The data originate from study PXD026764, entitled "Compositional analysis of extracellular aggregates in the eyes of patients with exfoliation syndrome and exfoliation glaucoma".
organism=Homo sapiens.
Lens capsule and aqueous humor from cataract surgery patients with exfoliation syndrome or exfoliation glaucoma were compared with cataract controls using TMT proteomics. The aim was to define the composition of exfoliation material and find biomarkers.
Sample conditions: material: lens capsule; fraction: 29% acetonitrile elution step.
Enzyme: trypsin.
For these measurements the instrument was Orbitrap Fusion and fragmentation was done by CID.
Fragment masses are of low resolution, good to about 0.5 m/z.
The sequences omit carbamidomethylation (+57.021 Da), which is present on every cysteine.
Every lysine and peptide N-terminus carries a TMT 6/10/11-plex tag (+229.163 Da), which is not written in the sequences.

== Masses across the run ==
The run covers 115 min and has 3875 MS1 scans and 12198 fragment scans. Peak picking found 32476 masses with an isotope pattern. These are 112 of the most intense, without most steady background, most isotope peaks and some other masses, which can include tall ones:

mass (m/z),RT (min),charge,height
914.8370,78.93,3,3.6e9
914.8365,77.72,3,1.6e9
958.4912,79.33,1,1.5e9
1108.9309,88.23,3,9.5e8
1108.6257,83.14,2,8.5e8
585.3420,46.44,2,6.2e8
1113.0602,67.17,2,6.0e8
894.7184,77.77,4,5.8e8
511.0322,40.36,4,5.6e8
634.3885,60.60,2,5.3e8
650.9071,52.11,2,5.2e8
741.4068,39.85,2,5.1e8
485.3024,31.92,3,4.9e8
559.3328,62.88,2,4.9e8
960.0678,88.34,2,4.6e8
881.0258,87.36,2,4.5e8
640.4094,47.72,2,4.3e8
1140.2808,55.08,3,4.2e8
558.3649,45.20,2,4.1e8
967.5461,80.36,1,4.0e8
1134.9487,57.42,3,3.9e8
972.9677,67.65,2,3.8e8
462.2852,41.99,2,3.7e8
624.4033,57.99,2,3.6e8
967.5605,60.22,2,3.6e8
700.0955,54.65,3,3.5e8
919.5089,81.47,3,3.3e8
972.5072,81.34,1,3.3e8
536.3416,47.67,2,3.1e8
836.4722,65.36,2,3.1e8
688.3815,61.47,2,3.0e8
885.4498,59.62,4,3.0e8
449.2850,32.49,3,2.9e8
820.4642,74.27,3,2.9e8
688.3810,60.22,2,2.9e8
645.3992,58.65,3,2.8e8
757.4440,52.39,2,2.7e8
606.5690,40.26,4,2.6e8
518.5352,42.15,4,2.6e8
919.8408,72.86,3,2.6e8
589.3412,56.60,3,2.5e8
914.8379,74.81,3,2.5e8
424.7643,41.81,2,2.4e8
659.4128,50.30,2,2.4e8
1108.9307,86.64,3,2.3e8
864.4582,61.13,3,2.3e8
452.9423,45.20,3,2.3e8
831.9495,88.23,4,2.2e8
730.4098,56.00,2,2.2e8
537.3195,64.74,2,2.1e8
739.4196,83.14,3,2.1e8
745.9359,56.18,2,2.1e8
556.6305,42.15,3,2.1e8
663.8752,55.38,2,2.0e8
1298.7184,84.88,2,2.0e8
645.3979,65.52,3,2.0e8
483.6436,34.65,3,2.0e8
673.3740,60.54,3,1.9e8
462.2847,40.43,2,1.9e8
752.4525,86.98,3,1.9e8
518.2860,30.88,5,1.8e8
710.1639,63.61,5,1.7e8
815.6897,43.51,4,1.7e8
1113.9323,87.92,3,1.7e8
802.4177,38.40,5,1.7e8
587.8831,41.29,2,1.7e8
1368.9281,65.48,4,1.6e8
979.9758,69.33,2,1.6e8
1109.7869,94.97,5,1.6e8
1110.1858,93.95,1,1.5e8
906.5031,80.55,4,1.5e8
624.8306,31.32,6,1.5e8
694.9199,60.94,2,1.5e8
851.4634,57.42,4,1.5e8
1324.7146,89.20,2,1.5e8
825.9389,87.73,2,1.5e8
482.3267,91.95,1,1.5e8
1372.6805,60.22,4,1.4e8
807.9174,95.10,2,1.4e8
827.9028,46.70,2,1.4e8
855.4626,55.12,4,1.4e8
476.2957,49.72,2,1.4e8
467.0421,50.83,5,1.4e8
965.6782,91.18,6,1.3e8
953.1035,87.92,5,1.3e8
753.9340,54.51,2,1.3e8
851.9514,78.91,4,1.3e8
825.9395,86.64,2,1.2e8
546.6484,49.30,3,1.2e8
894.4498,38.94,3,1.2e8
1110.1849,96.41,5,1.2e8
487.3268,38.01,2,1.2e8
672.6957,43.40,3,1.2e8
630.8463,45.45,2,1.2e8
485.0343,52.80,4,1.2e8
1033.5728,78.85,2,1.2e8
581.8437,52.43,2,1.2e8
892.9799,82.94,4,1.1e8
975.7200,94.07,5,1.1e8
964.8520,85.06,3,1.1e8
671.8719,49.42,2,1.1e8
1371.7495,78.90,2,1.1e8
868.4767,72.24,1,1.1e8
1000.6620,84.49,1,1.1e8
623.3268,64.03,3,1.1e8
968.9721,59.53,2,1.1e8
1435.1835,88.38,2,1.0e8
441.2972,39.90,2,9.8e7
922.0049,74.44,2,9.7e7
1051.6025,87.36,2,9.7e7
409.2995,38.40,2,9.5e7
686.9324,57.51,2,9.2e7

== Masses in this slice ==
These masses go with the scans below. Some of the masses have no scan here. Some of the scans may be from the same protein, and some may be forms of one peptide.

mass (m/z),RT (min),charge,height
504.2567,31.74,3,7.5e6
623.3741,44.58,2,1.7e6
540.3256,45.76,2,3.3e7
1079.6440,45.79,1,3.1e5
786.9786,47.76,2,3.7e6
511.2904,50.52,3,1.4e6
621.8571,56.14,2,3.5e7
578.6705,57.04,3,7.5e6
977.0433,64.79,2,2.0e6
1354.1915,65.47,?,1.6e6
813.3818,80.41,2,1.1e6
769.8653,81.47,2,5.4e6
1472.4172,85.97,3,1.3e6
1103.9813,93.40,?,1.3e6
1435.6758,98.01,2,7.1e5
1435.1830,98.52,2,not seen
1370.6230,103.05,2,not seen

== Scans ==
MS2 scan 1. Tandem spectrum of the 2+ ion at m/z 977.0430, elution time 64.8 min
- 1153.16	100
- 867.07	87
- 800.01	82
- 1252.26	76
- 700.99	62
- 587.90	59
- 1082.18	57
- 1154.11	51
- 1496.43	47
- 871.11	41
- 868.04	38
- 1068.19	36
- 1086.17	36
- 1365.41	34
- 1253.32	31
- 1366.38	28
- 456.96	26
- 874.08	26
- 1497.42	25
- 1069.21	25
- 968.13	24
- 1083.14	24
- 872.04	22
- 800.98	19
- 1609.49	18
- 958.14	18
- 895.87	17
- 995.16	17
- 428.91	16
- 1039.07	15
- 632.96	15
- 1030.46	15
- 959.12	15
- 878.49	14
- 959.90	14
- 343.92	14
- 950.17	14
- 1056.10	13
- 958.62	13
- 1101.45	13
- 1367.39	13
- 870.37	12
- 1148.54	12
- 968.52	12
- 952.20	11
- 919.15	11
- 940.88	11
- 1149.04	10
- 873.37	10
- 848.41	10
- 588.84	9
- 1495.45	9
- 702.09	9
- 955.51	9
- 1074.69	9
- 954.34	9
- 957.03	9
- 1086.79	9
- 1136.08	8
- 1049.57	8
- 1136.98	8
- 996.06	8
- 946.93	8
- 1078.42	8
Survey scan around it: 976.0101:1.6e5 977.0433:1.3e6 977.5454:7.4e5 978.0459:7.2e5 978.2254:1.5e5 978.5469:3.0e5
Marked peaks:
- b1, 343.92
- a2, 428.91
- b2, 456.96
- b3, 587.90
- b3 M+1, 588.84
- b4, 700.99
- b4 M+1, 702.09
- b5, 800.01
- b5 M+1, 800.98
- y8, 867.07
- y8 M+1, 868.04
- b6, 871.11
- b6 M+1, 872.04
- b7, 958.14
- y9, 995.16
- y9 M+1, 996.06
- b8-H2O, 1068.19
- y10, 1082.18
- y10 M+1, 1083.14
- b8, 1086.17
- y11, 1153.16
- y11 M+1, 1154.11
- y12, 1252.26
- y12 M+1, 1253.32
- y13, 1365.41
- y13 M+1, 1366.38
- b12, 1495.45
- y14, 1496.43
- y14 M+1, 1497.42
- y15, 1609.49
Putative peptide: NIMLVASQPALQGPER (99%)

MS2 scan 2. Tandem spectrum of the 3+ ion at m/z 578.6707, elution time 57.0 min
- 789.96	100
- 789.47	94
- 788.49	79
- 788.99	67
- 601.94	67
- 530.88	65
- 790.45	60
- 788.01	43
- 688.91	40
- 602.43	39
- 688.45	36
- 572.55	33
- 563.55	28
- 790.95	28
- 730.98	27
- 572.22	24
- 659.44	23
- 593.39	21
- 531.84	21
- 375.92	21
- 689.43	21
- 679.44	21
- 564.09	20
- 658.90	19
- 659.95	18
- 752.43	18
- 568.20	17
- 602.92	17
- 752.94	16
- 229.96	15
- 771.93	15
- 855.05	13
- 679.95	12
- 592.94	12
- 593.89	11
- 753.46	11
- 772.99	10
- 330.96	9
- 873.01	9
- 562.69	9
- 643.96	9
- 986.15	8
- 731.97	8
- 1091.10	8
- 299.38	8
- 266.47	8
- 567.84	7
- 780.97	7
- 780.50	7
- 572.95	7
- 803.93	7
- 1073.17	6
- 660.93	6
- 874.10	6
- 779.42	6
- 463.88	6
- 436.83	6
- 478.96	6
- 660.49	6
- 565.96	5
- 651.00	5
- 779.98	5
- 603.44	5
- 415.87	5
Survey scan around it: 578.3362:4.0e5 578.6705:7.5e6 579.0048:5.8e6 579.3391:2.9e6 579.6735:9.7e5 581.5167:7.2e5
Marked peaks:
- y3 2+, 330.96
- y1, 375.92
- b1, 415.87
- b2, 530.88
- b2 M+1, 531.84
- precursor-H2O 3+, 572.55
- y8 2+, 602.43
- b3, 658.90
- y9 2+, 659.44
- b9 2+, 679.44
- b4, 771.93
- b4 M+1, 772.99
- b5, 873.01
- b5 M+1, 874.10
- b6, 986.15
- b7, 1073.17
Putative peptide: WDQLTLSQ(+0.98)RK (90%)

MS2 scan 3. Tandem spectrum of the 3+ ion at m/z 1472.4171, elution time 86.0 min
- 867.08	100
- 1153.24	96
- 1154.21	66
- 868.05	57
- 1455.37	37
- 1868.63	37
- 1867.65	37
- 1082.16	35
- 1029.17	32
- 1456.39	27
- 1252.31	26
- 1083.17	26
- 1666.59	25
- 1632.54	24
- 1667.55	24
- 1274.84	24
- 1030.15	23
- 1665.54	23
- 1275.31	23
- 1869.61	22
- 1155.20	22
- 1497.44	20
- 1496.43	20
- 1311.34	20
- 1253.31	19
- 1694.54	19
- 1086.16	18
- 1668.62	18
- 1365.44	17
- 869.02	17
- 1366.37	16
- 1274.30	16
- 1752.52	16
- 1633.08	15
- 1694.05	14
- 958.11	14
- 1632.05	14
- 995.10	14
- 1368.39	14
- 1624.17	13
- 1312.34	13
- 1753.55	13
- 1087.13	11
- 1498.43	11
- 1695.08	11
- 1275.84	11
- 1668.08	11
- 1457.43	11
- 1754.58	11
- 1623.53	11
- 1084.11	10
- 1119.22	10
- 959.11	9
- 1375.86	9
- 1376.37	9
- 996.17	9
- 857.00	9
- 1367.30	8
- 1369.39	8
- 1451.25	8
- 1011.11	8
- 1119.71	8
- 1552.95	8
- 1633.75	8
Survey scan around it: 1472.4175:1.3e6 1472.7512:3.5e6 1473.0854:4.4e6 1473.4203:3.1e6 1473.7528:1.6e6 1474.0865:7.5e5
Compared with scan 1, this peptide measures about 2462.16 Da heavier. Recurring here: scan 1's y8, y9, y10, y11, y12, y13 and y14.
Marked peaks:
- b5, 857.00
- y8, 867.08
- y8 M+1, 868.05
- b6, 958.11
- b6 M+1, 959.11
- y9, 995.10
- y9 M+1, 996.17
- b7, 1029.17
- b7 M+1, 1030.15
- y10, 1082.16
- y10 M+1, 1083.17
- b8, 1086.16
- b8 M+1, 1087.13
- y21 2+, 1119.22
- y11, 1153.24
- y11 M+1, 1154.21
- y12, 1252.31
- y12 M+1, 1253.31
- y24 2+, 1274.84
- b10, 1311.34
- b10 M+1, 1312.34
- y13, 1365.44
- y13 M+1, 1366.37
- b11, 1368.39
- b11 M+1, 1369.39
- y26 2+, 1375.86
- b12, 1455.37
- b12 M+1, 1456.39
- y14, 1496.43
- y14 M+1, 1497.44
- y30 2+, 1552.95
- b29 2+, 1632.05
- b14, 1665.54
- b14 M+1, 1666.59
- y33 2+, 1694.05
- b15, 1752.52
- b15 M+1, 1753.55
- b16, 1867.65
- b16 M+1, 1868.63
Putative peptide: YTLSYTAGPQGSPLSDPDVQITGNNIMLVASQPALQGPER (90%)

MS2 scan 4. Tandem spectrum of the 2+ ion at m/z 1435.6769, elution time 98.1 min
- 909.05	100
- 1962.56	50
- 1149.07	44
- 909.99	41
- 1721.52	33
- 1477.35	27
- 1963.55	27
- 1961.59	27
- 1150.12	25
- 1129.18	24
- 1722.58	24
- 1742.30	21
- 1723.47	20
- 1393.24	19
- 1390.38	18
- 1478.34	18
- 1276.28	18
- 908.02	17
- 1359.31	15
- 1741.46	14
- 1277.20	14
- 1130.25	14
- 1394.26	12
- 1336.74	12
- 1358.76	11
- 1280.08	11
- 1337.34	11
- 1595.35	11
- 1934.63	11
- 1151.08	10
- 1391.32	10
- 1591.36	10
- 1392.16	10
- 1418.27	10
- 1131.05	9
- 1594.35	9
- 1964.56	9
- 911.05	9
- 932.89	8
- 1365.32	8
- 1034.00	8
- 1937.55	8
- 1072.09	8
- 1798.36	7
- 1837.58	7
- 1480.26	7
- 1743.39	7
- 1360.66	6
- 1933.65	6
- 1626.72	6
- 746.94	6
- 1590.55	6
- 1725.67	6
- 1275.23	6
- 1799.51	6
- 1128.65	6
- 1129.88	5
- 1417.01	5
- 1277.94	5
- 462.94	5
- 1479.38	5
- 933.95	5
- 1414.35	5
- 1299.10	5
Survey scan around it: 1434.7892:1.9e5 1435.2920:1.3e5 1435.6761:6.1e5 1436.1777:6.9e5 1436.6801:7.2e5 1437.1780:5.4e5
Marked peaks:
- y2, 462.94
- b4, 746.94
- y6, 909.05
- y6 M+1, 909.99
- y7, 1072.09
- y8, 1129.18
- b7, 1149.07
- b7 M+1, 1150.12
- y9, 1276.28
- y9 M+1, 1277.20
- b8, 1280.08
- a9, 1365.32
- y10, 1390.38
- y10 M+1, 1391.32
- b9, 1393.24
- b9 M+1, 1394.26
- y11, 1477.35
- y11 M+1, 1478.34
- b10, 1480.26
- y12, 1590.55
- b11, 1594.35
- b11 M+1, 1595.35
- y13, 1721.52
- y13 M+1, 1722.58
- b12, 1741.46
- b13, 1798.36
- b13 M+1, 1799.51
- a14, 1933.65
- y15, 1937.55
- b14, 1961.59
Putative peptide: N(+0.98)ECLWTDMLSNFGYPGYQ(+0.98)SK (70%); else N(+0.98)ECLWTDMLSN(+0.98)FGYPGYQSK (20%)

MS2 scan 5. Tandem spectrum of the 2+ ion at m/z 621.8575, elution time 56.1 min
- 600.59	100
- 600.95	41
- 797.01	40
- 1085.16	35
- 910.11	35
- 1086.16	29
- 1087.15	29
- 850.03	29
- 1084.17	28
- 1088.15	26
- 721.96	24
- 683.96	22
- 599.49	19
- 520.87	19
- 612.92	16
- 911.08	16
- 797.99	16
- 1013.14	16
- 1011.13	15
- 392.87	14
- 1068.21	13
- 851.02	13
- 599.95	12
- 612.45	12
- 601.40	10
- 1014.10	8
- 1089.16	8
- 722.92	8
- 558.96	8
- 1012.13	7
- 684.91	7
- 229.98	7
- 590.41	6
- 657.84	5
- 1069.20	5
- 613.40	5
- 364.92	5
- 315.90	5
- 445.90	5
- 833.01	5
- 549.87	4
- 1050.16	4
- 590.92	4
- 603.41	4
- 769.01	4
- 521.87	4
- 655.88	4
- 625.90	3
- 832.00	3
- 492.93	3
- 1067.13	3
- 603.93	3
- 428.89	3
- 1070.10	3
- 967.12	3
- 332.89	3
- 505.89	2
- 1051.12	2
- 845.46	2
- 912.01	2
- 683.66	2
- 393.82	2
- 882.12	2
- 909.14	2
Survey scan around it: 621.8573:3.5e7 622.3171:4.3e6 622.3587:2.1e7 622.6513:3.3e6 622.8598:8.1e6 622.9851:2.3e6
Marked peaks:
- y3, 332.89
- a1, 364.92
- b1, 392.87
- b1 M+1, 393.82
- y4-NH3, 428.89
- y4, 445.90
- a2, 492.93
- b2, 520.87
- b2 M+1, 521.87
- y5, 558.96
- precursor-H2O 2+, 612.45
- a3, 655.88
- b3, 683.96
- b3 M+1, 684.91
- y6, 721.96
- y6 M+1, 722.92
- b4, 797.01
- b4 M+1, 797.99
- y7-H2O, 832.00
- y7-NH3, 833.01
- y7, 850.03
- y7 M+1, 851.02
- a5, 882.12
- b5, 910.11
- b5 M+1, 911.08
- b6, 1011.13
- b6 M+1, 1012.13
- b7-H2O, 1050.16
- b7, 1068.21
- b7 M+1, 1069.20
Putative peptide: YQYLLTGR (99%)

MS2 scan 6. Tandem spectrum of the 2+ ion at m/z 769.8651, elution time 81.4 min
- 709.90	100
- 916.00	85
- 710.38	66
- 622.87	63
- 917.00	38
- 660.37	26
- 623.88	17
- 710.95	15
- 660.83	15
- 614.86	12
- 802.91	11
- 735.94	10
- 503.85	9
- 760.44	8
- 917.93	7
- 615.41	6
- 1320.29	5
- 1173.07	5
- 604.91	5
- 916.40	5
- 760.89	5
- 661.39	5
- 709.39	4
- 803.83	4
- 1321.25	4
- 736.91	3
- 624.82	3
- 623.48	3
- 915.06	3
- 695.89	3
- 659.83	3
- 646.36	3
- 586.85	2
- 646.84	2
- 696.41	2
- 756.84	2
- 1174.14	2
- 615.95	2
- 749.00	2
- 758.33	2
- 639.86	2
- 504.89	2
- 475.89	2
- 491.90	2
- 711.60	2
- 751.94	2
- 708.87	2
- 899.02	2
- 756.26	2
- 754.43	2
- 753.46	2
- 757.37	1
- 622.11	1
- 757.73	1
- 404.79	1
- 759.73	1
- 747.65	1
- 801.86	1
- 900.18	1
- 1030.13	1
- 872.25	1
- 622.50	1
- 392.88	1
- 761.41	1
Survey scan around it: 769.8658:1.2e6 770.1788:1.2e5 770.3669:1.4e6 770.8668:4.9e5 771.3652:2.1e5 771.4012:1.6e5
Marked peaks:
- y5-H2O, 604.91
- y5, 622.87
- y6, 735.94
- y6 M+1, 736.91
- precursor-H2O 2+, 760.44
- b4, 802.91
- b4 M+1, 803.83
- b5, 916.00
- b7, 1173.07
- b7 M+1, 1174.14
- b8, 1320.29
- b8 M+1, 1321.25
Putative peptide: SCYYLPCFVT (50%); else something unlisted (50%)

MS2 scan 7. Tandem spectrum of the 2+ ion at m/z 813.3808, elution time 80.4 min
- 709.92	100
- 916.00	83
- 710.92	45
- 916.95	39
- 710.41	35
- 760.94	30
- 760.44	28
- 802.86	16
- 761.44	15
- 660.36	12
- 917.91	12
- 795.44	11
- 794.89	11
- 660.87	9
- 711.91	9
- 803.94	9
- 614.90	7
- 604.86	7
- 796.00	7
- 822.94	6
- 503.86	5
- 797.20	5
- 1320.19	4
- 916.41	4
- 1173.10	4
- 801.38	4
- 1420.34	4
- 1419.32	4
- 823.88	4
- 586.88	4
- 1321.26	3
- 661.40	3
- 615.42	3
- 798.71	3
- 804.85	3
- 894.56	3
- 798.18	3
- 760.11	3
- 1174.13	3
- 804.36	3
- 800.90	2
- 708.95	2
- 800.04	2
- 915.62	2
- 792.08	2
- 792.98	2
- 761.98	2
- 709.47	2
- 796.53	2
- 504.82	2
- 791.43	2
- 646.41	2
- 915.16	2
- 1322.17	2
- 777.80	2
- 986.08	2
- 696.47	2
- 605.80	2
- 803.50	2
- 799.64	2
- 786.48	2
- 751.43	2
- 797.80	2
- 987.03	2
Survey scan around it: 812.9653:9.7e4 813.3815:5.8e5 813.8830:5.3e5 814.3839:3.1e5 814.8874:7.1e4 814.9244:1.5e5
Marked peaks:
- y6, 709.92
- y7, 822.94
- y7 M+1, 823.88
- b5, 916.00
- b7, 1173.10
- b7 M+1, 1174.13
- b8, 1320.19
- b8 M+1, 1321.26
- b9, 1419.32
- b9 M+1, 1420.34
Putative peptide: SCYYLPCFVTS (55%); else something unlisted (45%)

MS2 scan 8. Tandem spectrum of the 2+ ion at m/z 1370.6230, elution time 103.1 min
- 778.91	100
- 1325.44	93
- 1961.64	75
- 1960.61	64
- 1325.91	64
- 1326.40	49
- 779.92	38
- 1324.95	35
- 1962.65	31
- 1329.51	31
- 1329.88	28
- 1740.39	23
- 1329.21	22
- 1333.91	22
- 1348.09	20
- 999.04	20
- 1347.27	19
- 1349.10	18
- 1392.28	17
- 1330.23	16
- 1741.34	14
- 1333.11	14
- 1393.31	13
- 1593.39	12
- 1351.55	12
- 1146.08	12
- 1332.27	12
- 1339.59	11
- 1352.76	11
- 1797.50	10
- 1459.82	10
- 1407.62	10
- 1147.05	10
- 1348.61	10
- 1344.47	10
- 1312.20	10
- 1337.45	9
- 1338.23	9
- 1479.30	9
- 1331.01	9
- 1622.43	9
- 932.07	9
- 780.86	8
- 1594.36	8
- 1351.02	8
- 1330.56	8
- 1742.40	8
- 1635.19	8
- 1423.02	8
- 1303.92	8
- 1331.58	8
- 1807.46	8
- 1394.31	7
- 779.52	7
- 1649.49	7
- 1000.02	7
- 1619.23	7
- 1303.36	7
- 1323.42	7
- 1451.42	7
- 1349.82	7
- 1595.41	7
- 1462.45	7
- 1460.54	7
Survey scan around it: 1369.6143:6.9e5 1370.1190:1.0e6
Marked peaks: none made
Putative peptide: unassigned

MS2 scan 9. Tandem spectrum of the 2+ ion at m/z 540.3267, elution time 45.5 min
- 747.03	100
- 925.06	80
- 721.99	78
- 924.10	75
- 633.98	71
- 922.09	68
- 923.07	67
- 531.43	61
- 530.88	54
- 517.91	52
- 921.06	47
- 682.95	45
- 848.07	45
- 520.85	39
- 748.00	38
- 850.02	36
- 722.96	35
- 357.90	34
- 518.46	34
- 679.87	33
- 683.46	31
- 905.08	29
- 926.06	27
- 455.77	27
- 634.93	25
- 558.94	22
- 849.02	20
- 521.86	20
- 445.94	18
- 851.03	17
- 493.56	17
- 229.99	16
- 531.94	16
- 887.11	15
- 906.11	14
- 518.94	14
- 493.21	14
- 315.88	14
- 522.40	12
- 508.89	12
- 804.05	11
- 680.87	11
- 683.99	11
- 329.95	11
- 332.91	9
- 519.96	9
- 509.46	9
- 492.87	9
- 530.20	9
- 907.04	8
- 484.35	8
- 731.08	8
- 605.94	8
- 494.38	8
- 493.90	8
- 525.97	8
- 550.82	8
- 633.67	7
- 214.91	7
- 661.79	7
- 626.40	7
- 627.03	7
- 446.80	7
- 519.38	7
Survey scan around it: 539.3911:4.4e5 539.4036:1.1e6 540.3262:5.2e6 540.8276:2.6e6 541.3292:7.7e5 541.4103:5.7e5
Relative to scan 5, the neutral mass is about 163.06 Da lighter. Shared peaks include that scan's y3, y4, y5 and y6. Moved by the same mass: scan 5's b2 to 357.90 (b1 here), b3 to 520.85 (b2 here), b4 to 633.98 (b3 here), b5 to 747.03 (b4 here), b6 to 848.07 (b5 here).
Marked peaks:
- y3-NH3, 315.88
- a1, 329.95
- y3, 332.91
- b1, 357.90
- y4, 445.94
- y4 M+1, 446.80
- a2, 492.87
- b2, 520.85
- precursor-H2O 2+, 530.88
- y5, 558.94
- a3, 605.94
- b3, 633.98
- b3 M+1, 634.93
- y6, 721.99
- y6 M+1, 722.96
- b4, 747.03
- b4 M+1, 748.00
- b5, 848.07
- b5 M+1, 849.02
- b6-H2O, 887.11
- b6, 905.08
- b6 M+1, 906.11
Putative peptide: QYLLTGR (95%)

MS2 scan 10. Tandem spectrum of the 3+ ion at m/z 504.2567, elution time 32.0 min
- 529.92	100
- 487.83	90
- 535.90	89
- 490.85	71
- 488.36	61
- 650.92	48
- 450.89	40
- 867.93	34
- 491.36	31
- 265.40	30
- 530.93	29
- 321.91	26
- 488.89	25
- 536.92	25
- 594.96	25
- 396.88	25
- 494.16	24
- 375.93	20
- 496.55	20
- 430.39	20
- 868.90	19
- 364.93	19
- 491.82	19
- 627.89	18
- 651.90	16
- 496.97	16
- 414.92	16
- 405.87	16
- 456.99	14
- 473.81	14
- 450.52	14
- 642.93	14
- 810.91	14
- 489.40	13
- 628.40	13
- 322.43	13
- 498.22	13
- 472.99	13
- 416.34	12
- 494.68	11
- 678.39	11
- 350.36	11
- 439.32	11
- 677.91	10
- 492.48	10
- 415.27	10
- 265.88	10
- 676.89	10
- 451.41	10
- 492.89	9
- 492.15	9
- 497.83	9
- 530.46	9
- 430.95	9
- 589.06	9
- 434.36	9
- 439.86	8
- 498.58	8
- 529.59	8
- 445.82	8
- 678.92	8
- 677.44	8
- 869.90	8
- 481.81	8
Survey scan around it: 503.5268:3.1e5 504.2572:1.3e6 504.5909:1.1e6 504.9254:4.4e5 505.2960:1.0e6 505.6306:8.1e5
Marked peaks:
- b2 2+, 265.40
- b3 2+, 321.91
- b4 2+, 350.36
- a1, 364.93
- y1, 375.93
- y4 2+, 405.87
- b5 2+, 430.39
- y5 2+, 434.36
- y6-H2O 2+, 481.81
- b6 2+, 487.83
- y6 2+, 490.85
- b2, 529.92
- y2, 535.90
- y2 M+1, 536.92
- b3, 642.93
- y3, 650.92
- y3 M+1, 651.90
- y4, 810.91
- y5, 867.93
- y5 M+1, 868.90
Putative peptide: YHLGCN(+0.98)CK (90%)

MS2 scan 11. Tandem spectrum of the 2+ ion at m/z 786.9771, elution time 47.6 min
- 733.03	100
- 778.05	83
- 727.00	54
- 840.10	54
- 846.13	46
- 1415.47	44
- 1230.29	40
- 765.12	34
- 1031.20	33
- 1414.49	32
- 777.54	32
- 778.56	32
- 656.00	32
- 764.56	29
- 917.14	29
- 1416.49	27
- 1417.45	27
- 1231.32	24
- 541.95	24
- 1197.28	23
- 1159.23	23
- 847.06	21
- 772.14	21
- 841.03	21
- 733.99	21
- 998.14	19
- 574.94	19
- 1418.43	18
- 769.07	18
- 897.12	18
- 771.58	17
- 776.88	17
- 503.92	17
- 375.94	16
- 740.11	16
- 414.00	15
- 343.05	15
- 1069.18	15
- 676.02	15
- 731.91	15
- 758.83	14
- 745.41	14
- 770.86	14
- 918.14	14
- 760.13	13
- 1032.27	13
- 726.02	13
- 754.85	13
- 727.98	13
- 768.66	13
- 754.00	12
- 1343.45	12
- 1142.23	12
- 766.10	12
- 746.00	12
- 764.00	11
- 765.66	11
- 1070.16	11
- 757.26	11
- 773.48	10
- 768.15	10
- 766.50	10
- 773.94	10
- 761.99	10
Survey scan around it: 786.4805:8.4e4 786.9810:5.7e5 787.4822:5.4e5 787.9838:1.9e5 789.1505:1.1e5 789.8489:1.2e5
Marked peaks:
- y1, 375.94
- b2, 414.00
- y2, 503.92
- b3, 541.95
- y3, 574.94
- b4, 656.00
- y4, 676.02
- b5, 727.00
- b5 M+1, 727.98
- y5, 733.03
- y5 M+1, 733.99
- precursor-H2O 2+, 778.05
- b6, 840.10
- b6 M+1, 841.03
- y6, 846.13
- y6 M+1, 847.06
- b7, 897.12
- y7, 917.14
- y7 M+1, 918.14
- b8, 998.14
- y8, 1031.20
- y8 M+1, 1032.27
- b9, 1069.18
- b9 M+1, 1070.16
- y9-NH3, 1142.23
- y9, 1159.23
- b10, 1197.28
- y10, 1230.29
- y10 M+1, 1231.32
Putative peptide: LAQNALGTAQK (99%)

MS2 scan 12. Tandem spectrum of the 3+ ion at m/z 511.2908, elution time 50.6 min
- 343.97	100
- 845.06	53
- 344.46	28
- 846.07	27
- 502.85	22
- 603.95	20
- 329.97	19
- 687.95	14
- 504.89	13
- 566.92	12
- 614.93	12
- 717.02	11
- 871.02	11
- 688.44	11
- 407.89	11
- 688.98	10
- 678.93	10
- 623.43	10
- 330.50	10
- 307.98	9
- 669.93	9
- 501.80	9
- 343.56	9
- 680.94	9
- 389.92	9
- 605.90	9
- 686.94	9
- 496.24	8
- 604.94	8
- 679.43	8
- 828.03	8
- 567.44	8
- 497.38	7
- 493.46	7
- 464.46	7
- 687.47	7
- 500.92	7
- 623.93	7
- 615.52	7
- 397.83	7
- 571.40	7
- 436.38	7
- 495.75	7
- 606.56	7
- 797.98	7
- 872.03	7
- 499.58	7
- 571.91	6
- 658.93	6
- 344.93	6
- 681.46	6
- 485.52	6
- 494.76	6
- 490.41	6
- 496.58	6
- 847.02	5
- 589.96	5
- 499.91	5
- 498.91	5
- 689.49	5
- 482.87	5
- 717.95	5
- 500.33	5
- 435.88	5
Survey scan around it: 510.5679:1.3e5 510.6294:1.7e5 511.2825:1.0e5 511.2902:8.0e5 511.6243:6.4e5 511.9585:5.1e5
Marked peaks:
- b3 2+, 343.97
- y3, 389.92
- b4 2+, 407.89
- b5 2+, 464.46
- y4, 502.85
- y5, 603.95
- y5 M+1, 604.94
- b8 2+, 614.93
- b3-NH3 or b9-H2O 2+, 669.93
- b9 2+, 678.93
- b3, 686.94
- y6, 717.02
- y6 M+1, 717.95
- y7, 845.06
- y7 M+1, 846.07
Putative peptide: RWDQLTLSQR (98%)

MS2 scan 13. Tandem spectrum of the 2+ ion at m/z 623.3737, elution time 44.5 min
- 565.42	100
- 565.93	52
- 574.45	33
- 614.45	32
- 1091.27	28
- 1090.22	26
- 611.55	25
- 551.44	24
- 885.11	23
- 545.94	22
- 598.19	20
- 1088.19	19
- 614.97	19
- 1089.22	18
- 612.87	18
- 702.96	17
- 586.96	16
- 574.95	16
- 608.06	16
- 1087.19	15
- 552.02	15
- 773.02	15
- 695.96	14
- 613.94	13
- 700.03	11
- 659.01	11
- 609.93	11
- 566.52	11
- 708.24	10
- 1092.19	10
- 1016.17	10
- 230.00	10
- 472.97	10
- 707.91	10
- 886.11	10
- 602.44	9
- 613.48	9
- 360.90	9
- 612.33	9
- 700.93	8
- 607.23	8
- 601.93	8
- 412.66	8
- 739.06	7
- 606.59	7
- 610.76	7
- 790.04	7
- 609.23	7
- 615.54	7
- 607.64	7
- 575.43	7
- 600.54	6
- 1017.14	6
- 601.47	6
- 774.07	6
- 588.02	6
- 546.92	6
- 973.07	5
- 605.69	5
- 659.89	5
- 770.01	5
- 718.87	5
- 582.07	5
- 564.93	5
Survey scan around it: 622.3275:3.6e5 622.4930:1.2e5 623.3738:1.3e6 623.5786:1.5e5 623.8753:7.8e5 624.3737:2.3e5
Marked peaks:
- b1, 360.90
- y2, 472.97
- b3, 545.94
- b3 M+1, 546.92
- b6 2+, 565.42
- y3, 586.96
- y3 M+1, 588.02
- precursor-H2O 2+, 614.45
- b4, 659.01
- b4 M+1, 659.89
- y4, 700.03
- b5, 773.02
- b5 M+1, 774.07
- y6, 885.11
- y6 M+1, 886.11
Putative peptide: MGQINKP (90%)

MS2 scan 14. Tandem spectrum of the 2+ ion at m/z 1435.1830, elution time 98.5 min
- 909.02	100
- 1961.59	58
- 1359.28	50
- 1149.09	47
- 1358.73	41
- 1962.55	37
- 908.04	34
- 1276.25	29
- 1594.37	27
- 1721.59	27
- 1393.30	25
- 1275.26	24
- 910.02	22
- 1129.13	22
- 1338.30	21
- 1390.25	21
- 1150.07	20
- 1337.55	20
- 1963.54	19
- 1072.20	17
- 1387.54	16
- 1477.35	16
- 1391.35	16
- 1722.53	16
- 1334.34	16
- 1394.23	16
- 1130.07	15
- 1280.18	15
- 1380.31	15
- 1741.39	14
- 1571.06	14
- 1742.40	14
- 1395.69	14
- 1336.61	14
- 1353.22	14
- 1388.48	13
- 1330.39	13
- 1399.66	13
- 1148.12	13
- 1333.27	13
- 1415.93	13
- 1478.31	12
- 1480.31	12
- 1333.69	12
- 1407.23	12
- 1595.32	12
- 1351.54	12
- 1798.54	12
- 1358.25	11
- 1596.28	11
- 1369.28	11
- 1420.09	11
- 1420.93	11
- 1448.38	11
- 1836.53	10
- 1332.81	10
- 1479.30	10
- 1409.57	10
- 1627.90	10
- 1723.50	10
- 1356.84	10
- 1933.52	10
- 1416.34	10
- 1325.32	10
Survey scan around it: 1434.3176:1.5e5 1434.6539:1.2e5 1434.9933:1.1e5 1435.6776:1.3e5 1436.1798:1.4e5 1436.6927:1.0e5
Marked peaks: none made
Putative peptide: unknown

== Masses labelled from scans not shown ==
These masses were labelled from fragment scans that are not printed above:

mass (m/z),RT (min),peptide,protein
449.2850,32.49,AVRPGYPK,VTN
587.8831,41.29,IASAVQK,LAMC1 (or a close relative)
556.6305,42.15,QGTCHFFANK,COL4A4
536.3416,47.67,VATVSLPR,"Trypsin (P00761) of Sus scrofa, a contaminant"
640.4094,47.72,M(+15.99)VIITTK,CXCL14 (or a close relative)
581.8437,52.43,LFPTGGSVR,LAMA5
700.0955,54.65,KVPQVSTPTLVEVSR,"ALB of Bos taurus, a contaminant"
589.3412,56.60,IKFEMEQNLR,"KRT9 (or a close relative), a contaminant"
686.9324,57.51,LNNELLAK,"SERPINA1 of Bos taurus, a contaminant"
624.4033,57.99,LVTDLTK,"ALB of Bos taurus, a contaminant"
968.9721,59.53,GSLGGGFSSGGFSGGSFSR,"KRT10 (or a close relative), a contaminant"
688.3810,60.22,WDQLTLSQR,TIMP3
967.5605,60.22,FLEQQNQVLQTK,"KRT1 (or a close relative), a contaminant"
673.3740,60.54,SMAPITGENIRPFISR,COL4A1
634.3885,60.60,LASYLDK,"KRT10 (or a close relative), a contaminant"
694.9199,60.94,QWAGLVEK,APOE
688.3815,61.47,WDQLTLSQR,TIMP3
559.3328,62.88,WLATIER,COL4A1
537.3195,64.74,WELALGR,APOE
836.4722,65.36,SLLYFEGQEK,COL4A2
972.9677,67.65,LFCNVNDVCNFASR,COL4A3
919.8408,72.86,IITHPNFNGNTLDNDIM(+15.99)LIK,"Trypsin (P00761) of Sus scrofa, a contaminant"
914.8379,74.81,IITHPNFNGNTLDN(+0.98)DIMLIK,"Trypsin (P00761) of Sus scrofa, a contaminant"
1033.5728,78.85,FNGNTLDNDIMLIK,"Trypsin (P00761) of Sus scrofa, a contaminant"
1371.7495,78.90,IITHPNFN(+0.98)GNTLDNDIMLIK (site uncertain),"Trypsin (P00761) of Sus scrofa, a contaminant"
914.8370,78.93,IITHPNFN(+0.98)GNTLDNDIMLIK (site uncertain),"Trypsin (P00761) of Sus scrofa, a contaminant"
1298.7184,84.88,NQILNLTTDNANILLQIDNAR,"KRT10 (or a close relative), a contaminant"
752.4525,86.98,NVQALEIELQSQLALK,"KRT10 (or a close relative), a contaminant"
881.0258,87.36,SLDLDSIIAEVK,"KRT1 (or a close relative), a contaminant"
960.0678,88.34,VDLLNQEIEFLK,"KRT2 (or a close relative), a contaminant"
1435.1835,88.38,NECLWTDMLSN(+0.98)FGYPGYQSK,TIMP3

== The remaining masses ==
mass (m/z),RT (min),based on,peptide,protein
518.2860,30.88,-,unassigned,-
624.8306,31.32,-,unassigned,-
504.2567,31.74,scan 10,YHLGCN(+0.98)CK,TIMP3
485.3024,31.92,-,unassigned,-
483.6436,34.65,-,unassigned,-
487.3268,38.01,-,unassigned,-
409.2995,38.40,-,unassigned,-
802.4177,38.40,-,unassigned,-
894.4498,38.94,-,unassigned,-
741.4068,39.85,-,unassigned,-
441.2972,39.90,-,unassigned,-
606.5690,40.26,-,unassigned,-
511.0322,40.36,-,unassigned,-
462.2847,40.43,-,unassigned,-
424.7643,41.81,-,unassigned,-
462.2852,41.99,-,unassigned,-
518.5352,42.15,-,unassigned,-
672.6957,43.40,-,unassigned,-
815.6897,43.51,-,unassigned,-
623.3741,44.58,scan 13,MGQINKP,SERPINE2
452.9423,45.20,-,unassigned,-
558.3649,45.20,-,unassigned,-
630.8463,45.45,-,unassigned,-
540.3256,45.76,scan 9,QYLLTGR,TIMP3
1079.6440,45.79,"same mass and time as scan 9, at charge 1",QYLLTGR,TIMP3
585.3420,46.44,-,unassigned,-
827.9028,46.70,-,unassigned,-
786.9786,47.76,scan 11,LAQNALGTAQK,HSPG2
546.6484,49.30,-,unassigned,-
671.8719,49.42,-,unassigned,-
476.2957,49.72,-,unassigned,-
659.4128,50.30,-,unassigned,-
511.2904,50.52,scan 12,RWDQLTLSQR,TIMP3
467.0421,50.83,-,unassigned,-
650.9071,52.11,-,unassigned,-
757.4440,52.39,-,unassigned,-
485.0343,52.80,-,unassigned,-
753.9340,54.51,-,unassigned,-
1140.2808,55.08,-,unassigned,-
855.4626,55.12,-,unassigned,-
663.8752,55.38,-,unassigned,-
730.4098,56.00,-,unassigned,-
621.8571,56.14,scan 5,YQYLLTGR,TIMP3
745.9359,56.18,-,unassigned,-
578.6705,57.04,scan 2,WDQLTLSQ(+0.98)RK,TIMP3
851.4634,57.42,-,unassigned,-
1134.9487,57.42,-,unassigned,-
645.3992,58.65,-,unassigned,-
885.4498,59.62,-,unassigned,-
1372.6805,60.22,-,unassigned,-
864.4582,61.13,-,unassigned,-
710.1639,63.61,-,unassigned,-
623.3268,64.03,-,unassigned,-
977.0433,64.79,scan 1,NIMLVASQPALQGPER,HSPG2
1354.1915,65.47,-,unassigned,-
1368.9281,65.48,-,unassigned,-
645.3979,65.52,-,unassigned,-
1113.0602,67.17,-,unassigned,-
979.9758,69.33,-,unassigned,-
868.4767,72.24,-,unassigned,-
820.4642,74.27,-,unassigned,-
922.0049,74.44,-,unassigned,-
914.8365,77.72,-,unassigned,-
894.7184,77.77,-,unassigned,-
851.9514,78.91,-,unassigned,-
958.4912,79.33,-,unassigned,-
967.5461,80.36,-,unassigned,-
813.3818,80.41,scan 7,SCYYLPCFVTS (uncertain),"TIMP3, if the peptide is right"
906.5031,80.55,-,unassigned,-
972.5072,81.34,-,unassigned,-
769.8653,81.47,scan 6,SCYYLPCFVT (uncertain),"TIMP3, if the peptide is right"
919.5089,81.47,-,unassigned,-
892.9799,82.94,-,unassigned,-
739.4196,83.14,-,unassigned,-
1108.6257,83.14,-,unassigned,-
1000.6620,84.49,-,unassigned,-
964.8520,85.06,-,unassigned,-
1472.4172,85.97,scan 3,YTLSYTAGPQGSPLSDPDVQITGNNIMLVASQPALQGPER,HSPG2
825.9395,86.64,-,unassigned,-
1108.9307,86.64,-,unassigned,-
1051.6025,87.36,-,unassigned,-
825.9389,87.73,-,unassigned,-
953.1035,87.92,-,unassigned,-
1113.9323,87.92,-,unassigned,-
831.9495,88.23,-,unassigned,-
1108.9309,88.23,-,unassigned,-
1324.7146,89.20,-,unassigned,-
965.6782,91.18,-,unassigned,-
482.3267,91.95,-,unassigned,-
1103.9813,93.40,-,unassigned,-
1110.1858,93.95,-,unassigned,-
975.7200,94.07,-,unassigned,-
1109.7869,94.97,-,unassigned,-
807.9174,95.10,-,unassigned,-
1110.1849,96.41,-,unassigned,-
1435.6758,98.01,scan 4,N(+0.98)ECLWTDMLSNFGYPGYQ(+0.98)SK (site uncertain),TIMP3
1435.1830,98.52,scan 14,unassigned,-
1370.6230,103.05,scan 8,unassigned,-

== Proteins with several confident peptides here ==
- Scans 1, 3 and 11: 3 peptides of Basement membrane-specific heparan sulfate proteoglycan core protein (HSPG2, P98160). These scans cover residues 1417-1456 and 3186-3196 of its 4391 residues.
- Scans 2, 4, 5, 9, 10 and 12: 6 peptides of Metalloproteinase inhibitor 3 (TIMP3, P35625). These scans cover residues 100-107, 123-133, 139-146 and 161-180 of its 211 residues. Scans 6 and 7 may belong here too.